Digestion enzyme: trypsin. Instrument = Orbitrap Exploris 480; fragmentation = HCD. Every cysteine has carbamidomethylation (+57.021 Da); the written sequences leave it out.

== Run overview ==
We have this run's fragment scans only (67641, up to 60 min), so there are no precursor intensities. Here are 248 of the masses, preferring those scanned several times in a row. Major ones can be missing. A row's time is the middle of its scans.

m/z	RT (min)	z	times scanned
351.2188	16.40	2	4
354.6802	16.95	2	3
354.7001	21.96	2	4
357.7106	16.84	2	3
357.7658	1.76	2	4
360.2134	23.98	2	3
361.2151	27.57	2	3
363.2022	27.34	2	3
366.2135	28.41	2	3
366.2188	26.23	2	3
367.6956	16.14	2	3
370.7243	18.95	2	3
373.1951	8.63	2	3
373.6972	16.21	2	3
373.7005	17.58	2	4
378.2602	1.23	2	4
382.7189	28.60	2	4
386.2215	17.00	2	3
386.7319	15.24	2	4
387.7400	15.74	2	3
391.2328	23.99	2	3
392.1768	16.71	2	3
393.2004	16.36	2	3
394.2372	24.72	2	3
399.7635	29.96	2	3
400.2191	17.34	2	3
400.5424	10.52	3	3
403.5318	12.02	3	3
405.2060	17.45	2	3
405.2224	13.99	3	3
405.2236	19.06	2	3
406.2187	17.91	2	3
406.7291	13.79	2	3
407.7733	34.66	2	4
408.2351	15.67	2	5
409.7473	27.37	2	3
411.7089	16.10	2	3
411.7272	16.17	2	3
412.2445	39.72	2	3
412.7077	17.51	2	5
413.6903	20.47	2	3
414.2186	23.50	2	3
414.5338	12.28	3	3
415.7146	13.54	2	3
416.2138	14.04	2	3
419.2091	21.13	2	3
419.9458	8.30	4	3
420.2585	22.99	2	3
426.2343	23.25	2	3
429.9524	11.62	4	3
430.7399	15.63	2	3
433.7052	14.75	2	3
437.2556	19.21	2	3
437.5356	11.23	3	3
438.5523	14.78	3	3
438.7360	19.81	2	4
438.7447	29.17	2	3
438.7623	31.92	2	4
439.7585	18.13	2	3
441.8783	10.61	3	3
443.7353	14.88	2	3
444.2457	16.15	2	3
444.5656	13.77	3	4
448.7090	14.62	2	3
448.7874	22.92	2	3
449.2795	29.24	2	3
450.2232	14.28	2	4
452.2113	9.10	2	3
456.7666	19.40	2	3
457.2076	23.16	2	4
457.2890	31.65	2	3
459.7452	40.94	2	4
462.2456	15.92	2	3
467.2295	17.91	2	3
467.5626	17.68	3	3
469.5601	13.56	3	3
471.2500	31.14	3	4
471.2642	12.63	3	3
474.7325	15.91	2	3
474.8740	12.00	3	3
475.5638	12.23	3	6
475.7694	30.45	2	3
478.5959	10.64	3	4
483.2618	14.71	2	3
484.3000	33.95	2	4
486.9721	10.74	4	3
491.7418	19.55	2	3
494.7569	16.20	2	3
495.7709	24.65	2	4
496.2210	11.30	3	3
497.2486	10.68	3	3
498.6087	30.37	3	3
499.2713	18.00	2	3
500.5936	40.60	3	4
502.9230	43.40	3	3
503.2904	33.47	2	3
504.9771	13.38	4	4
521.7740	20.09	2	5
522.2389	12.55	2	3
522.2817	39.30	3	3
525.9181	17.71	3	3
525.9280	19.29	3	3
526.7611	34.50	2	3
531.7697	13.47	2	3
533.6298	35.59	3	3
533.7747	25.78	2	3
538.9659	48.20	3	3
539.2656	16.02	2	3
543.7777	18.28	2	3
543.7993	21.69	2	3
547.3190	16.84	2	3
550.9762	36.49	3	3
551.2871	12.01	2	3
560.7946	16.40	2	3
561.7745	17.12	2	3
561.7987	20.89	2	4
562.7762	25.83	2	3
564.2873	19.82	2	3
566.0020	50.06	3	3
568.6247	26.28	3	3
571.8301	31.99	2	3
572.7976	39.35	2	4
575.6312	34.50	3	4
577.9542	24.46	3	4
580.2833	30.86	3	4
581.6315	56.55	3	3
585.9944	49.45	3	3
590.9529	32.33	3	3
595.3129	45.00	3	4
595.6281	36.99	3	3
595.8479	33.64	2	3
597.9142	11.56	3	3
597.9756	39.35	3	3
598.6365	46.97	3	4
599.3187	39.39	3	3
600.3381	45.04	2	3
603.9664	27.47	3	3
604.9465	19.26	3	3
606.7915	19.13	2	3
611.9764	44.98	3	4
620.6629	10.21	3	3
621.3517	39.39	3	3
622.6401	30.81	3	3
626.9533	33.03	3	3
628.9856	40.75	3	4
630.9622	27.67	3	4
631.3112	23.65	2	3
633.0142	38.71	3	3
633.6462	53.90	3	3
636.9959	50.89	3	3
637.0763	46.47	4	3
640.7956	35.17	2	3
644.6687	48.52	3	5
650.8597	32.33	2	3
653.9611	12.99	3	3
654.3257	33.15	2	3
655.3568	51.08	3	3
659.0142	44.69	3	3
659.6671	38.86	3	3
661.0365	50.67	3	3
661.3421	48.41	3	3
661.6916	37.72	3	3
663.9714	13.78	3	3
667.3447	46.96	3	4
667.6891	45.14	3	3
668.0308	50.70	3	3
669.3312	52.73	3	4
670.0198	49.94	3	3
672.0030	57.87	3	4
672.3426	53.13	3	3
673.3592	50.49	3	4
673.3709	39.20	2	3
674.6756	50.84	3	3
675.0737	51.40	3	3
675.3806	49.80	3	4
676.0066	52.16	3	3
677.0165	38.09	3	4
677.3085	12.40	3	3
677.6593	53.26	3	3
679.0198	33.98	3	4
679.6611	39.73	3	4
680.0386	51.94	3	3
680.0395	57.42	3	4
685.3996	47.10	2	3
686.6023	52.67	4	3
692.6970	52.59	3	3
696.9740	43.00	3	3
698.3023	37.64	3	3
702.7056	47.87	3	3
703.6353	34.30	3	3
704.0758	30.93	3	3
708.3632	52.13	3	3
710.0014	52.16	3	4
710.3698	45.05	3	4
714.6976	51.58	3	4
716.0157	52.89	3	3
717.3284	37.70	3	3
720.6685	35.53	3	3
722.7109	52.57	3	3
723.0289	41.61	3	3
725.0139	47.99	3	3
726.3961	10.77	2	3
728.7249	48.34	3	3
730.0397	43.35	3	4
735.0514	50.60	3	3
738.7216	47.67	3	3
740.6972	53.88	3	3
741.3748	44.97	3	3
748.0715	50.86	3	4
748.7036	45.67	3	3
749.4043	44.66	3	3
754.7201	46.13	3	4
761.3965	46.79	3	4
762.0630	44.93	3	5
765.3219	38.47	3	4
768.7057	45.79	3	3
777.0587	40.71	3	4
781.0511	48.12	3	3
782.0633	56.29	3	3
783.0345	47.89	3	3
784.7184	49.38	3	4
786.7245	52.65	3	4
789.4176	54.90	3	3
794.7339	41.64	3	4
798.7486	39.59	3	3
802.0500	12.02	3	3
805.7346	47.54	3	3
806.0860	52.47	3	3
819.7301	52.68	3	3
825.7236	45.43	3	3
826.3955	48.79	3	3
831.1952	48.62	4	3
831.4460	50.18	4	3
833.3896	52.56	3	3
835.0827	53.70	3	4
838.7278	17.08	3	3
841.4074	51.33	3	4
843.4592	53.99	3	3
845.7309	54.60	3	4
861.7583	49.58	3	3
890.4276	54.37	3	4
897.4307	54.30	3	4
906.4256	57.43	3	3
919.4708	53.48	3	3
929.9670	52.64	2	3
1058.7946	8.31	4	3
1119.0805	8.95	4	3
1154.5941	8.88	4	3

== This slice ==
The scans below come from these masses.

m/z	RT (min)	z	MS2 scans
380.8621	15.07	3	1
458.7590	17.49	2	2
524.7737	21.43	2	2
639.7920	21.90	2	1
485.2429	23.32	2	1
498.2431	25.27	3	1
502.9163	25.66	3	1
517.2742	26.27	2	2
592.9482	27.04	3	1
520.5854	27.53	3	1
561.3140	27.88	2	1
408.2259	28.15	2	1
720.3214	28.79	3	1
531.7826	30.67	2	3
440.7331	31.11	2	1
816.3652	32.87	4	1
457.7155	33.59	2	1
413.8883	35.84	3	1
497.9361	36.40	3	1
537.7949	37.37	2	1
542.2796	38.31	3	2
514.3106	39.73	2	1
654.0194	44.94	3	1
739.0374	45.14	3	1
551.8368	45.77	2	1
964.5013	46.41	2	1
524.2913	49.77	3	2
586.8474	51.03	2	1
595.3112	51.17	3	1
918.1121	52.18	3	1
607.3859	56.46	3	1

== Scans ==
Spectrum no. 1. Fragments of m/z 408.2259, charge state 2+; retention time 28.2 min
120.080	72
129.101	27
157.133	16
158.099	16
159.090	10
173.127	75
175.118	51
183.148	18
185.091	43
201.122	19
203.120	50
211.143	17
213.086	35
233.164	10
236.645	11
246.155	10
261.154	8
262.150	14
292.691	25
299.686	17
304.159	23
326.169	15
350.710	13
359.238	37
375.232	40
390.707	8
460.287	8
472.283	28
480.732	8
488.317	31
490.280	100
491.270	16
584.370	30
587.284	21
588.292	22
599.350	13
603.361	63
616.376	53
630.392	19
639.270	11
Candidate peptides:
#1 DPLMLAR, probability 90%
Annotated peaks: y(1) 175.118, a(2) 185.091, b(2) 213.086, y(2) 246.155, b(3) 326.169, y(6)++ 350.710, y(3) 359.238, y(4) 490.280, y(5) 603.361

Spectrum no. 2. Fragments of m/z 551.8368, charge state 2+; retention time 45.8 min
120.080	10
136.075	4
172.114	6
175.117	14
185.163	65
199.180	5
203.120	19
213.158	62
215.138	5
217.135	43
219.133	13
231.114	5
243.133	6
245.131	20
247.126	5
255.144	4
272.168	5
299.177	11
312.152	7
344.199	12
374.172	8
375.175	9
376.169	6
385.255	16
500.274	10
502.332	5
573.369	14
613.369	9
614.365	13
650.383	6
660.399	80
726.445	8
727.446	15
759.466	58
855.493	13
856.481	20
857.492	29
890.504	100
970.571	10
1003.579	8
Candidate peptides:
#1 VLMVSALITR, probability 99%
Annotated peaks: y(1) 175.117, a(2) 185.163, int(MV-CO) 203.120, b(2) 213.158, int(IT) 215.138, int(LM-CO) 217.135, int(MV) 231.114, int(LM) 245.131, b(3) 344.199, y(4) 502.332, y(5) 573.369, y(6) 660.399, y(7) 759.466, y(8) 890.504, y(9) 1003.579

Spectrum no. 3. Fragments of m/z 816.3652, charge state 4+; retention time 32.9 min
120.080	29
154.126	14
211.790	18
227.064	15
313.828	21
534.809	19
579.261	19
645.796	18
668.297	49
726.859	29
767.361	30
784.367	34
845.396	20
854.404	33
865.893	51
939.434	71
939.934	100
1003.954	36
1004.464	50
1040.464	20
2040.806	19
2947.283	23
Candidate peptides:
#1 RPPDSDVSSEDAEFYDGDHGLKDLESPER, probability 90%
Annotated peaks: imm F 120.080, b(6) 668.297, y(13)++ 726.859, b(7) 767.361, y(14)++ 784.367, y(7) 845.396, b(8) 854.404, y(15)++ 865.893, y(16)++ 939.434, y(16)++ M+1 939.934, y(17)++ 1003.954, y(17)++ M+1 1004.464

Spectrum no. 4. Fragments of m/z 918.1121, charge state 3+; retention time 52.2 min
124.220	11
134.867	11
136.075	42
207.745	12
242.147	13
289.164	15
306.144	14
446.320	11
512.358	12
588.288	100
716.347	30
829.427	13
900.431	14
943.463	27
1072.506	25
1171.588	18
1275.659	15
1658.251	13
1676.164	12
Candidate peptides:
#1 AAYPFANNPYLQETVENLQPAMNR selected as M+1, probability 85%
Annotated peaks: imm Y 136.075, int(LQ) 242.147, y(2) 289.164, b(3) 306.144, y(5) 588.288, y(6) 716.347, y(7) 829.427, y(8) 943.463, y(9) 1072.506, y(10) 1171.588

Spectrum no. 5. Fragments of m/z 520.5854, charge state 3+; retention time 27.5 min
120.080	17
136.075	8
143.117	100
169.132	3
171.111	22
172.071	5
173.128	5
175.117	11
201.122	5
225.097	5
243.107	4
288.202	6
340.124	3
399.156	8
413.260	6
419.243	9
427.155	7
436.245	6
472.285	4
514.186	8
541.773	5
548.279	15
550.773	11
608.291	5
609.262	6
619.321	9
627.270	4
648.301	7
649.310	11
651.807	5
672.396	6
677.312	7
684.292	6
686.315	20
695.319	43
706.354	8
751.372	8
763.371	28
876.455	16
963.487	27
Candidate peptides:
#1 GLSSDHSLGSAEMLR, probability 99%
Annotated peaks: a(2) 143.117, b(2) 171.111, int(LS-CO) 173.128, y(1) 175.117, int(LS) 201.122, int(HS) 225.097, y(2) 288.202, int(SDH) 340.124, y(3) 419.243, int(SSDH) 427.155, y(10)-H2O++ 541.773, y(4) 548.279, y(10)++ 550.773, y(11)++ 608.291, y(5) 619.321, y(12)++ 651.807, b(7) 684.292, y(13)-H2O++ 686.315, y(13)++ 695.319, y(6) 706.354, y(7) 763.371, y(8) 876.455, y(9) 963.487

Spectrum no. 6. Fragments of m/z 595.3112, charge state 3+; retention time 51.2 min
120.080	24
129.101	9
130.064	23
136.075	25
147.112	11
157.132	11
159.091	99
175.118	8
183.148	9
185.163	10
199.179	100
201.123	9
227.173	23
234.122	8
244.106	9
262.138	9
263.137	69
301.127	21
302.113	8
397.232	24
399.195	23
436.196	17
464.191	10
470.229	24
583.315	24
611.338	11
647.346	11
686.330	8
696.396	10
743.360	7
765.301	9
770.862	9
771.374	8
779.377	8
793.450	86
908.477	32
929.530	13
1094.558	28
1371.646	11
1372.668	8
Candidate peptides:
#1 LIWGGYWDPLLAHDK, probability 99%
Annotated peaks: y(1)-H2O 129.101, imm Y 136.075, y(1) 147.112, imm W 159.091, a(2) 199.179, b(2) 227.173, int(WG) 244.106, y(2) 262.138, int(WGG) 301.127, int(WD) 302.113, y(7)++ 397.232, y(3) 399.195, int(WGGY) 464.191, y(4) 470.229, y(5) 583.315, int(PLLAHD) 647.346, y(12)++ 686.330, y(6) 696.396, y(13)-NH3++ 770.862, y(13)++ 779.377, y(7) 793.450, y(8) 908.477, y(9) 1094.558, y(12) 1371.646

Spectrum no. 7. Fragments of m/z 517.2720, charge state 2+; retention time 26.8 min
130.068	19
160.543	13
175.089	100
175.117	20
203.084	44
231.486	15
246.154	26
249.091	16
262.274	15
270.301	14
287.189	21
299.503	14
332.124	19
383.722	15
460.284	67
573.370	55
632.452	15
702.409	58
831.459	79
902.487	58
Candidate peptides:
#1 MAQ(deam)EITLAR, probability 99%
Annotated peaks: a(2) 175.089, y(1) 175.117, b(2) 203.084, y(2) 246.154, y(5)++ 287.189, b(3) 332.124, y(4) 460.284, y(5) 573.370, y(6) 702.409, y(7) 831.459, y(8) 902.487

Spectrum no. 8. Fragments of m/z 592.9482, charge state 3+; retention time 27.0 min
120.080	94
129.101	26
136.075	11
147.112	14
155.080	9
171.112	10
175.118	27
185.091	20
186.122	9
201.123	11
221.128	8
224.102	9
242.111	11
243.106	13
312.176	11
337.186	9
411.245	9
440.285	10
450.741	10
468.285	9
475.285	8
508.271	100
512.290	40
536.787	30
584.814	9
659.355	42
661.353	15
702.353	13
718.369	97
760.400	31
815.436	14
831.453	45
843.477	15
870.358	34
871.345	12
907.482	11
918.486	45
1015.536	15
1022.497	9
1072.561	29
Candidate peptides:
#1 VSHDNTTDFTFTVHR, probability 99%
Annotated peaks: imm F 120.080, y(1) 175.118, y(2) 312.176, y(3) 411.245, y(4) 512.290, y(5) 659.355, y(6) 760.400, b(8) 870.358, y(7) 907.482, y(8) 1022.497

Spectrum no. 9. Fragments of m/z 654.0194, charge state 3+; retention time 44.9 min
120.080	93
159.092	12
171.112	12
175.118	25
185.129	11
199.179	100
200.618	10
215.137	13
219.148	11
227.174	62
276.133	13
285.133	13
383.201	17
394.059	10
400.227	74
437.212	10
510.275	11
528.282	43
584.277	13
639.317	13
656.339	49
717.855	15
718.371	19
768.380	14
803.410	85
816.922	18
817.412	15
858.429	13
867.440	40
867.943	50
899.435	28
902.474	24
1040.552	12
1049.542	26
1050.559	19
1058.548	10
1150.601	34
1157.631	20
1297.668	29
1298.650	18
Candidate peptides:
#1 LLTPTHFTFVFQQPQR, probability 99%
Annotated peaks: imm F 120.080, y(1) 175.118, a(2) 199.179, y(3)++ 200.618, int(LT) 215.137, b(2) 227.174, int(FQ) 276.133, int(HF) 285.133, y(3)-NH3 383.201, y(3) 400.227, int(TPTH) 437.212, y(4)-H2O 510.275, y(4) 528.282, int(PTHFT) 584.277, y(5)-NH3 639.317, y(5) 656.339, y(11)++ 717.855, y(12)++ 768.380, y(6) 803.410, y(13)++ 816.922, y(14)-H2O++ 858.429, y(14)++ 867.440, y(14)++ M+1 867.943, y(7) 902.474, b(9)-H2O 1040.552, y(8) 1049.542, b(9) 1058.548, y(9) 1150.601, b(10) 1157.631, y(10) 1297.668

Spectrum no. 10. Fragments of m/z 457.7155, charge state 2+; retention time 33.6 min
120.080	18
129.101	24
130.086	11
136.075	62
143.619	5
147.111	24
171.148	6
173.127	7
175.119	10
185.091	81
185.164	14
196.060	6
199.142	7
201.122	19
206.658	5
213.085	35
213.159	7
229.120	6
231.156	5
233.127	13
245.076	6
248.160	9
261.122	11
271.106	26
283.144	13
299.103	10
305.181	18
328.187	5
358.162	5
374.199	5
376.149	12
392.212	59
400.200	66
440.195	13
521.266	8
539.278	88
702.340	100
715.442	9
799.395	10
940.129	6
Candidate peptides:
#1 DPYFSGTK, probability 99%
Annotated peaks: imm F 120.080, y(1)-H2O 129.101, y(1)-NH3 130.086, imm Y 136.075, y(1) 147.111, a(2) 185.091, b(2) 213.085, int(PY-CO) 233.127, y(2) 248.160, int(PY) 261.122, y(3) 305.181, y(4)-H2O 374.199, b(3) 376.149, y(4) 392.212, y(7)++ 400.200, y(5)-H2O 521.266, y(5) 539.278, y(6) 702.340, y(7) 799.395

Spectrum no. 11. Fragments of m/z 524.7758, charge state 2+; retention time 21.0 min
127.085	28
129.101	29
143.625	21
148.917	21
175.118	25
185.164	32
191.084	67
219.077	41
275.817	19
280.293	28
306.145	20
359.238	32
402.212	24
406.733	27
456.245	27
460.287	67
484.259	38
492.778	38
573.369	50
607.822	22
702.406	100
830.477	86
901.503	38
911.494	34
Compared with scan 7, this peptide measures about 15.01 Da heavier. Recurring here: that scan's y(1), y(4), y(5) and y(6).
Candidate peptides:
#1 M(ox)AQEITLAR, probability 99%
Annotated peaks: y(1) 175.118, a(2) 191.084, b(2) 219.077, y(3) 359.238, y(7)-H2O++ 406.733, y(4) 460.287, precursor-CH4SO++ 492.778, y(5) 573.369, y(6) 702.406, y(7) 830.477, y(8) 901.503

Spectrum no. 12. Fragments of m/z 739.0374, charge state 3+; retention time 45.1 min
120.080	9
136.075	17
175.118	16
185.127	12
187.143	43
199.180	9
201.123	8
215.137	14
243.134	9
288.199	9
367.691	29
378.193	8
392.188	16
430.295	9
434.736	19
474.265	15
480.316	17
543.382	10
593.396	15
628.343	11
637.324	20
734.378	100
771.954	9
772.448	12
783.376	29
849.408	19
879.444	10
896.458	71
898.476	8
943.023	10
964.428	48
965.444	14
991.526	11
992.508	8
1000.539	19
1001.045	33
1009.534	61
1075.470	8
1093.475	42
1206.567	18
Candidate peptides:
#1 LAAEHNFLIIEDDPYGELR, probability 99%
Annotated peaks: imm F 120.080, imm Y 136.075, y(1) 175.118, b(2) 185.127, int(IE-CO) 215.137, int(IE) 243.134, y(2) 288.199, y(6)++ 367.691, b(7)++ 392.188, y(4) 474.265, y(5) 637.324, y(6) 734.378, b(7) 783.376, y(7) 849.408, b(8)-NH3 879.444, b(8) 896.458, y(8) 964.428, b(9)-H2O 991.526, b(9)-NH3 992.508, b(9) 1009.534, y(9)-H2O 1075.470, y(9) 1093.475, y(10) 1206.567

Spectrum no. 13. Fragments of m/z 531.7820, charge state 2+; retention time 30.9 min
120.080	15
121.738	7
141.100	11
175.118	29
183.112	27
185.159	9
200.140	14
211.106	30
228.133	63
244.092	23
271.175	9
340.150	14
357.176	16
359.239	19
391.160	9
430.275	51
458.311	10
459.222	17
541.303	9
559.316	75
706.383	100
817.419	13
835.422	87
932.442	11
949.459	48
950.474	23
Candidate peptides:
#1 LNEFEAAIR, probability 99%
Annotated peaks: imm F 120.080, y(1) 175.118, a(2) 200.140, b(2)-NH3 211.106, b(2) 228.133, int(NE) 244.092, y(2)-NH3 271.175, b(3)-NH3 340.150, b(3) 357.176, y(3) 359.239, int(NEF) 391.160, y(4) 430.275, y(5)-H2O 541.303, y(5) 559.316, y(6) 706.383, y(7)-H2O 817.419, y(7) 835.422, y(8)-NH3 932.442, y(8) 949.459

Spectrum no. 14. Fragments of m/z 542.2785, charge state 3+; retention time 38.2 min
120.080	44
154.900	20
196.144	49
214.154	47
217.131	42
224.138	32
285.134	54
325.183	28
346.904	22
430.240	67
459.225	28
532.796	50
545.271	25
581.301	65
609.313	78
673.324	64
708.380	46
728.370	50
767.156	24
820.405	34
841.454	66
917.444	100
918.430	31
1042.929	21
Candidate peptides:
#1 HFPLNVPFQN(deam)GPTR, probability 99%
Annotated peaks: imm F 120.080, b(2) 285.134, int(PLN) 325.183, y(4) 430.240, y(8)++ 459.225, y(5) 545.271, b(5) 609.313, y(6) 673.324, b(6) 708.380, y(8) 917.444

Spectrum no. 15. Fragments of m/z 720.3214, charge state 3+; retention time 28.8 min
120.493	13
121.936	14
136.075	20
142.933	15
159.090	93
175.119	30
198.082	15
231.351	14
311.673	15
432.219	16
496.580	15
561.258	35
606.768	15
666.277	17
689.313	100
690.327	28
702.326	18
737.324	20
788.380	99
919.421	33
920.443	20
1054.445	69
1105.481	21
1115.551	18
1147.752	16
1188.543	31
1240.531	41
Candidate peptides:
#1 GEVHDGAATTDWMVQEQER, probability 99%
Annotated peaks: imm W 159.090, y(1) 175.119, y(3) 432.219, y(4) 561.258, b(7) 666.277, y(5) 689.313, b(8) 737.324, y(6) 788.380, y(7) 919.421, b(11) 1054.445, y(8) 1105.481, b(12) 1240.531

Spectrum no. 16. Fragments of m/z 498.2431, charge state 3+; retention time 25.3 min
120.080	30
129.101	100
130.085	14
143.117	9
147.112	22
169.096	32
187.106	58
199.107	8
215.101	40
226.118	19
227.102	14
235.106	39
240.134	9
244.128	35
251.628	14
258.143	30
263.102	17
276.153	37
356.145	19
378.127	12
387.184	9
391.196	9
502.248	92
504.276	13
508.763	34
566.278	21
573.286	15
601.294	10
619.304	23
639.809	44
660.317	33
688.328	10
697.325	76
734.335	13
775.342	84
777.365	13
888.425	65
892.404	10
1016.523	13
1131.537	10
Candidate peptides:
#1 VDFDKIDSAPEEK, probability 99%
Annotated peaks: imm F 120.080, y(1)-H2O 129.101, y(1)-NH3 130.085, y(1) 147.112, int(AP) 169.096, a(2) 187.106, int(PE-CO) 199.107, b(2) 215.101, int(PE) 227.102, int(DF-CO) 235.106, int(DK) 244.128, y(4)++ 251.628, y(2)-H2O 258.143, int(DF) 263.102, y(2) 276.153, int(PEE) 356.145, int(DFD) 378.127, y(3)-H2O 387.184, int(FDK) 391.196, y(4) 502.248, int(FDKI) 504.276, y(9)++ 508.763, y(10)++ 566.278, y(5) 573.286, y(11)++ 639.809, y(6) 660.317, y(12)++ 697.325, y(7) 775.342, y(8) 888.425, y(9) 1016.523, y(10) 1131.537

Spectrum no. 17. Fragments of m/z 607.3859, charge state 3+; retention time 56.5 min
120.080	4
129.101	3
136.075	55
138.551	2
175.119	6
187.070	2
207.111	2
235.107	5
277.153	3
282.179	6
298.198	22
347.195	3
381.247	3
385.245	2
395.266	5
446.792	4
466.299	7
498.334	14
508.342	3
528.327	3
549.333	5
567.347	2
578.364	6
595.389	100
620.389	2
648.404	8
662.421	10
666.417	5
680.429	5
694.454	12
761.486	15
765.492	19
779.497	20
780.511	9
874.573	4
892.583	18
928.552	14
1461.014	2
Candidate peptides:
#1 IPAIIATVIYAVPPLIR, probability 99%
Annotated peaks: imm Y 136.075, y(1) 175.119, int(YA-CO) 207.111, int(YA) 235.107, int(IY) 277.153, b(3) 282.179, y(5)++ 298.198, int(IATV) 385.245, b(4) 395.266, int(PAIIA) 466.299, y(4) 498.334, b(5) 508.342, int(PAIIAT) 567.347, y(5)-NH3 578.364, y(5) 595.389, b(7)-H2O 662.421, b(7) 680.429, y(6) 694.454, b(8)-H2O 761.486, y(7) 765.492, b(8) 779.497, b(9)-H2O 874.573, b(9) 892.583, y(8) 928.552

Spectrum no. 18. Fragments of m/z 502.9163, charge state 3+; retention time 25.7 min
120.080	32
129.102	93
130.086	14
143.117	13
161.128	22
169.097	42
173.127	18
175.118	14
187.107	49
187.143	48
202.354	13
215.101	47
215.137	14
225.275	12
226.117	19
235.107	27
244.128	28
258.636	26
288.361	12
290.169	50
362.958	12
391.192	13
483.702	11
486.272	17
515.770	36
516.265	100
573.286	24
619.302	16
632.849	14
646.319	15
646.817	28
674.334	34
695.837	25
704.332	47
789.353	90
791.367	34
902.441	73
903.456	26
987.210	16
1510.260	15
Against scan 16, the neutral mass is about 14.02 Da heavier. Recurring here: scan 16's b(2). Moved by the same mass, divided by the ion's charge: scan 16's y(2) to 290.169, y(4) to 516.265, y(4)++ to 258.636, y(6) to 674.334, y(7) to 789.353.
Candidate peptides:
#1 VDFDKIDSAPEE(me)K, probability 80%
Annotated peaks: imm F 120.080, y(1)-H2O 129.102, y(1)-NH3 130.086, int(AP) 169.097, a(2) 187.107, b(2) 215.101, int(DK) 244.128, y(4)++ 258.636, y(2) 290.169, int(FDK) 391.192, y(9)++ 515.770, y(4) 516.265, y(10)++ 573.286, y(11)++ 646.817, y(6) 674.334, y(12)++ 704.332, y(7) 789.353, y(8) 902.441

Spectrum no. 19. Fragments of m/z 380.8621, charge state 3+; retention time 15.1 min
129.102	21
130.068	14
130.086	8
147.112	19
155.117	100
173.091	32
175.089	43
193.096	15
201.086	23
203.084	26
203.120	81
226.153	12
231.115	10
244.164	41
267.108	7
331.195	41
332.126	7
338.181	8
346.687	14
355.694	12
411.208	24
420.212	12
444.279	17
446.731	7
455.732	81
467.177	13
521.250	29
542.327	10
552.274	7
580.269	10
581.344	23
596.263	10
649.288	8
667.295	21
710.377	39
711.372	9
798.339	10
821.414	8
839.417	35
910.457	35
Candidate peptides:
#1 VMAEEHLSPK, probability 99%
Annotated peaks: y(1)-H2O 129.102, y(1)-NH3 130.086, y(1) 147.112, int(AE-CO) 173.091, int(MA-CO) 175.089, int(AE) 201.086, int(MA) 203.084, a(2) 203.120, y(2)-H2O 226.153, b(2) 231.115, y(2) 244.164, int(EH) 267.108, y(3) 331.195, int(MAE) 332.126, int(HLS) 338.181, y(6)-H2O++ 346.687, y(6)++ 355.694, y(7)-H2O++ 411.208, y(7)++ 420.212, y(4) 444.279, y(8)-H2O++ 446.731, y(8)++ 455.732, y(9)++ 521.250, y(6) 710.377, y(7)-H2O 821.414, y(7) 839.417, y(8) 910.457

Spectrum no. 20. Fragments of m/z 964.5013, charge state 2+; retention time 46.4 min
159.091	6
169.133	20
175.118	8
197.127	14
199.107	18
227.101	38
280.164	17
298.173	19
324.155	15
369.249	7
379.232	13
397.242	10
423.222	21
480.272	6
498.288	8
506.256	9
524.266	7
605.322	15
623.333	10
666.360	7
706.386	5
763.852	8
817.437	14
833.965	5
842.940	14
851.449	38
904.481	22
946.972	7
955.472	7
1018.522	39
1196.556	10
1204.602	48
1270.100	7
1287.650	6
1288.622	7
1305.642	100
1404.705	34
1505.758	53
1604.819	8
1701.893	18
Candidate peptides:
#1 PEPVTVTWNSGTLTNGVR, probability 99%
Annotated peaks: imm W 159.091, int(PV-CO) 169.133, y(1) 175.118, int(PV) 197.127, a(2) 199.107, b(2) 227.101, int(PVT-H2O) 280.164, int(PVT) 298.173, b(3) 324.155, int(PVTV) 397.242, b(4) 423.222, int(PVTVT) 498.288, b(5)-H2O 506.256, b(5) 524.266, b(6)-H2O 605.322, b(6) 623.333, b(7)-H2O 706.386, y(8) 817.437, y(16)-NH3++ 842.940, y(16)++ 851.449, y(9) 904.481, precursor-H2O++ 955.472, y(10) 1018.522, y(11) 1204.602, y(12)-H2O 1287.650, y(12)-NH3 1288.622, y(12) 1305.642, y(13) 1404.705, y(14) 1505.758, y(15) 1604.819, y(16) 1701.893

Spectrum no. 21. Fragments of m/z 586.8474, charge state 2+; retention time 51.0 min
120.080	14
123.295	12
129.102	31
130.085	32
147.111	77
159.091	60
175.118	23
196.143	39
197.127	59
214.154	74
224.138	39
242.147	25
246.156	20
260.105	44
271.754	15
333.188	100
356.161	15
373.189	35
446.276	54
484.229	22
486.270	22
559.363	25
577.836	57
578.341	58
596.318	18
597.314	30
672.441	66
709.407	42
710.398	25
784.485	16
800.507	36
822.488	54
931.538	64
Candidate peptides:
#1 QLMQLILWK, probability 99%
Annotated peaks: y(1)-H2O 129.102, y(1)-NH3 130.085, y(1) 147.111, imm W 159.091, a(2) 214.154, b(2)-H2O 224.138, b(2) 242.147, int(MQ) 260.105, y(2) 333.188, b(3)-NH3 356.161, b(3) 373.189, y(3) 446.276, b(4)-NH3 484.229, int(LMQL) 486.270, y(4) 559.363, precursor-H2O++ 577.836, precursor-NH3++ 578.341, b(5)-H2O 596.318, b(5)-NH3 597.314, y(5) 672.441, b(6)-H2O 709.407, b(6)-NH3 710.398, y(6) 800.507, b(7)-H2O 822.488, y(7) 931.538

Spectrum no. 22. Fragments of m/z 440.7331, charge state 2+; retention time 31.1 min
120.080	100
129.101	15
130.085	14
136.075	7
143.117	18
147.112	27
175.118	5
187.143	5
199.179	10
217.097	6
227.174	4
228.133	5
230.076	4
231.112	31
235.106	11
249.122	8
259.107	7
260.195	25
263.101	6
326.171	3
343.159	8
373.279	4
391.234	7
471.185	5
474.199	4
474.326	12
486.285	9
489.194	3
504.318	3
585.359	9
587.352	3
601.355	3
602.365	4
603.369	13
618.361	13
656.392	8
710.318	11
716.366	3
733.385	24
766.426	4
Candidate peptides:
#1 FDNIMLK, probability 99%
Annotated peaks: imm F 120.080, y(1)-H2O 129.101, y(1)-NH3 130.085, y(1) 147.112, int(NI) 228.133, int(DN) 230.076, a(2) 235.106, y(2) 260.195, b(2) 263.101, int(DNI) 343.159, y(3) 391.234, int(DNIM) 474.199, y(4) 504.318, y(5) 618.361, y(6)-NH3 716.366, y(6) 733.385

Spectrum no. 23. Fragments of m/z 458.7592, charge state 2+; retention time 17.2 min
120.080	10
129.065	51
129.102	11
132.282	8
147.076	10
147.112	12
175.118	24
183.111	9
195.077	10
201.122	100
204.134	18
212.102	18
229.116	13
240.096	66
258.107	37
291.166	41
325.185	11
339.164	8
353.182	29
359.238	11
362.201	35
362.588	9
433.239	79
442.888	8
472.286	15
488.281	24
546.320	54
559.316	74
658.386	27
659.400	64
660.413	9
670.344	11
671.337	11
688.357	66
Candidate peptides:
#1 EQLLAASGK, probability 99%
Annotated peaks: y(1)-H2O 129.102, y(1) 147.112, y(2) 204.134, b(2)-H2O 240.096, b(2) 258.107, y(3) 291.166, b(3)-H2O 353.182, y(4) 362.201, y(5) 433.239, y(6) 546.320, y(7) 659.400

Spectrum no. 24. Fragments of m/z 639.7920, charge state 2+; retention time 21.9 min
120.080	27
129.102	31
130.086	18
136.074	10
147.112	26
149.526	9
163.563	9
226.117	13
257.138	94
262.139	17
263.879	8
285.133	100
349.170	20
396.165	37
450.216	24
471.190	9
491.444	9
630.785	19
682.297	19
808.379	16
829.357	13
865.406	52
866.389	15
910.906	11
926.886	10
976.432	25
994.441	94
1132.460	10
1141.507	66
Candidate peptides:
#1 HFEGPNFTSDK, probability 99%
Annotated peaks: imm F 120.080, y(1)-H2O 129.102, y(1)-NH3 130.086, y(1) 147.112, a(2) 257.138, y(2) 262.139, b(2) 285.133, y(3) 349.170, b(3)-H2O 396.165, y(4) 450.216, b(4) 471.190, precursor-H2O++ 630.785, b(6) 682.297, y(7) 808.379, b(7) 829.357, y(8) 865.406, y(9)-H2O 976.432, y(9) 994.441, b(10) 1132.460, y(10) 1141.507

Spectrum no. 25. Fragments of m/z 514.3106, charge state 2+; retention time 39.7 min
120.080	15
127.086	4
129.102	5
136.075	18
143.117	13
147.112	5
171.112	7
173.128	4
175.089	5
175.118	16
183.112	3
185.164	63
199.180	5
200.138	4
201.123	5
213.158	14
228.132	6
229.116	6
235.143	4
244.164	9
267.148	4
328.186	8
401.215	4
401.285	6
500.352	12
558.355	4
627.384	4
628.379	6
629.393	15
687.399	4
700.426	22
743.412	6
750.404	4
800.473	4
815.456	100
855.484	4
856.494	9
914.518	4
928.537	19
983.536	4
Candidate peptides:
#1 VLDAEVLLR, probability 99%
Annotated peaks: y(1) 175.118, a(2) 185.164, int(LD-CO) 201.123, b(2) 213.158, int(LD) 229.116, b(3) 328.186, y(3) 401.285, y(4) 500.352, y(5) 629.393, y(6) 700.426, y(7) 815.456, y(8) 928.537

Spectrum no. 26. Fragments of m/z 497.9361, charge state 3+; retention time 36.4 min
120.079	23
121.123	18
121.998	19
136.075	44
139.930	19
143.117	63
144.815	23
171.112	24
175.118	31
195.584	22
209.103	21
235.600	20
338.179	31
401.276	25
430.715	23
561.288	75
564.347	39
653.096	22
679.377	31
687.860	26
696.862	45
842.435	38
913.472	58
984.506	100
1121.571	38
Candidate peptides:
#1 VATVHAAYDYLLR, probability 99%
Annotated peaks: imm Y 136.075, a(2) 143.117, b(2) 171.112, y(1) 175.118, int(HA) 209.103, int(TVH) 338.179, y(9)++ 561.288, y(4) 564.347, y(5) 679.377, y(12)-H2O++ 687.860, y(12)++ 696.862, y(6) 842.435, y(7) 913.472, y(8) 984.506, y(9) 1121.571

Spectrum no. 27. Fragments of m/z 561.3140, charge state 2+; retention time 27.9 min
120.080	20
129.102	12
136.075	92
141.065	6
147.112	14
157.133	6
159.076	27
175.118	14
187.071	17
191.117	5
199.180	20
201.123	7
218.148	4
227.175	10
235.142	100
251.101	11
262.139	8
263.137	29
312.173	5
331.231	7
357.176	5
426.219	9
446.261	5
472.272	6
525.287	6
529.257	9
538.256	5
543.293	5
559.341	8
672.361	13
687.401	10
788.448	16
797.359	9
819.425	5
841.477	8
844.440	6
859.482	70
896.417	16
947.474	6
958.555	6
Candidate peptides:
#1 YVATQLDIAK, probability 99%
Annotated peaks: y(1)-H2O 129.102, imm Y 136.075, y(1) 147.112, y(2)-NH3 201.123, y(2) 218.148, a(2) 235.142, b(2) 263.137, y(3) 331.231, int(QLD) 357.176, y(4) 446.261, y(5) 559.341, y(6) 687.401, y(7) 788.448, y(8)-H2O 841.477, y(8) 859.482, y(9) 958.555

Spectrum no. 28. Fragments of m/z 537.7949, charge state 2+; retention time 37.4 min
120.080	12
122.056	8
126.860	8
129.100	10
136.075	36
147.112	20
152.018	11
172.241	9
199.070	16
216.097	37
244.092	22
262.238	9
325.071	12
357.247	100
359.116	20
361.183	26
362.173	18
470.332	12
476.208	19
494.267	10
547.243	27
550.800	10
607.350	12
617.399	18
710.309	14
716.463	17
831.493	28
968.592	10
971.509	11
Candidate peptides:
#1 NEDVFIPLK, probability 99%
Annotated peaks: imm F 120.080, y(1)-H2O 129.100, y(1) 147.112, a(2) 216.097, b(2) 244.092, y(3) 357.247, b(3) 359.116, y(4) 470.332, y(5) 617.399, y(6) 716.463, y(7) 831.493

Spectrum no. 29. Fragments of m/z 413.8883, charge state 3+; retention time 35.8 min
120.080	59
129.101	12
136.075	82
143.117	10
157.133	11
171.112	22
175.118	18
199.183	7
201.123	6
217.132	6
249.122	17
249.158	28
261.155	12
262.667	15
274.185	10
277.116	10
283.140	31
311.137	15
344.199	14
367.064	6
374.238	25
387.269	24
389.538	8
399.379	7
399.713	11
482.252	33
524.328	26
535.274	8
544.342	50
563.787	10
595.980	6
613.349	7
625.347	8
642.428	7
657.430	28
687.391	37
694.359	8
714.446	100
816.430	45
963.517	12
Candidate peptides:
#1 IYFEYHLVR, probability 99%
Annotated peaks: imm F 120.080, imm Y 136.075, y(1) 175.118, int(FE-CO) 249.122, a(2) 249.158, y(4)++ 262.667, y(2) 274.185, int(FE) 277.116, int(YF-CO) 283.140, int(YF) 311.137, y(5)++ 344.199, y(3) 387.269, y(6)-H2O++ 399.713, y(7)++ 482.252, y(4) 524.328, y(8)++ 563.787, y(5) 687.391, y(6) 816.430

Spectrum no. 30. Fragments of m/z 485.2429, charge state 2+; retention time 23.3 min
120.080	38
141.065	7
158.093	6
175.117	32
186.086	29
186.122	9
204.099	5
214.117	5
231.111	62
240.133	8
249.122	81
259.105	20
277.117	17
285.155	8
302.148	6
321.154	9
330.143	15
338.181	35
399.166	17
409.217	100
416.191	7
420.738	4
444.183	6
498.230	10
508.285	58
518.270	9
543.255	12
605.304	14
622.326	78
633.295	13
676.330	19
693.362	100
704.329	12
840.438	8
Candidate peptides:
#1 EFANVAYR, probability 99%
Annotated peaks: imm F 120.080, y(1)-NH3 158.093, y(1) 175.117, int(AN) 186.086, int(NV-CO) 186.122, int(NV) 214.117, a(2) 249.122, b(2)-H2O 259.105, b(2) 277.117, int(ANV) 285.155, y(2)-NH3 321.154, b(3)-H2O 330.143, y(2) 338.181, y(3) 409.217, b(4)-H2O 444.183, y(4) 508.285, b(5)-H2O 543.255, y(5)-NH3 605.304, y(5) 622.326, y(6)-NH3 676.330, y(6) 693.362, y(7) 840.438

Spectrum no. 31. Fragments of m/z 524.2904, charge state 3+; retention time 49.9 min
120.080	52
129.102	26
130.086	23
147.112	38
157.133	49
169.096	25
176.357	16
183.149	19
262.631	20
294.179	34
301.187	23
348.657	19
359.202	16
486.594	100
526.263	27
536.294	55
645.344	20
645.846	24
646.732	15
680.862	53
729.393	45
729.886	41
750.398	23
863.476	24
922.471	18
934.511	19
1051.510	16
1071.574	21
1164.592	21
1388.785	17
Candidate peptides:
#1 LPAAFHGDLIELFK, probability 99%
Annotated peaks: imm F 120.080, y(1)-H2O 129.102, y(1)-NH3 130.086, y(1) 147.112, int(PA) 169.096, a(2) 183.149, y(2) 294.179, y(13)+++ 486.594, y(9)++ 536.294, y(11)++ 645.344, y(11)++ M+1 645.846, y(12)++ 680.862, y(13)++ 729.393, b(9) 922.471, y(8) 934.511, y(9) 1071.574, b(11) 1164.592

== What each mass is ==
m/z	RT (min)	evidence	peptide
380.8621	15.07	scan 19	VMAEEHLSPK
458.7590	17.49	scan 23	EQLLAASGK
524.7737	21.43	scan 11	M(ox)AQEITLAR
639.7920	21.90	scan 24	HFEGPNFTSDK
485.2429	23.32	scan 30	EFANVAYR
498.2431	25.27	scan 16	VDFDKIDSAPEEK
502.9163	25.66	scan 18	VDFDKIDSAPEE(me)K (uncertain)
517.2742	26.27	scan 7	MAQ(deam)EITLAR
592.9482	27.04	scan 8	VSHDNTTDFTFTVHR
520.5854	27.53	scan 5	GLSSDHSLGSAEMLR
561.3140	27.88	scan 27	YVATQLDIAK
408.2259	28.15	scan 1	DPLMLAR
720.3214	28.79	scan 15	GEVHDGAATTDWMVQEQER
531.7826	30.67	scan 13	LNEFEAAIR
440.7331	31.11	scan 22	FDNIMLK
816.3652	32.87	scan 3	RPPDSDVSSEDAEFYDGDHGLKDLESPER
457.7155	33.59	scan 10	DPYFSGTK
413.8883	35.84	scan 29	IYFEYHLVR
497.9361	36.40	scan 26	VATVHAAYDYLLR
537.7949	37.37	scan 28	NEDVFIPLK
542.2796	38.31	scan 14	HFPLNVPFQN(deam)GPTR
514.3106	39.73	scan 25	VLDAEVLLR
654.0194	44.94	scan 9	LLTPTHFTFVFQQPQR
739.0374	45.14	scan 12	LAAEHNFLIIEDDPYGELR
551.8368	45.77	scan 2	VLMVSALITR
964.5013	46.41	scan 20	PEPVTVTWNSGTLTNGVR
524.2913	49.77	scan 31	LPAAFHGDLIELFK
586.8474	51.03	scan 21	QLMQLILWK
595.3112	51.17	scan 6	LIWGGYWDPLLAHDK
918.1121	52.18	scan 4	AAYPFANNPYLQETVENLQPAMNR selected as M+1
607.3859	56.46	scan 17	IPAIIATVIYAVPPLIR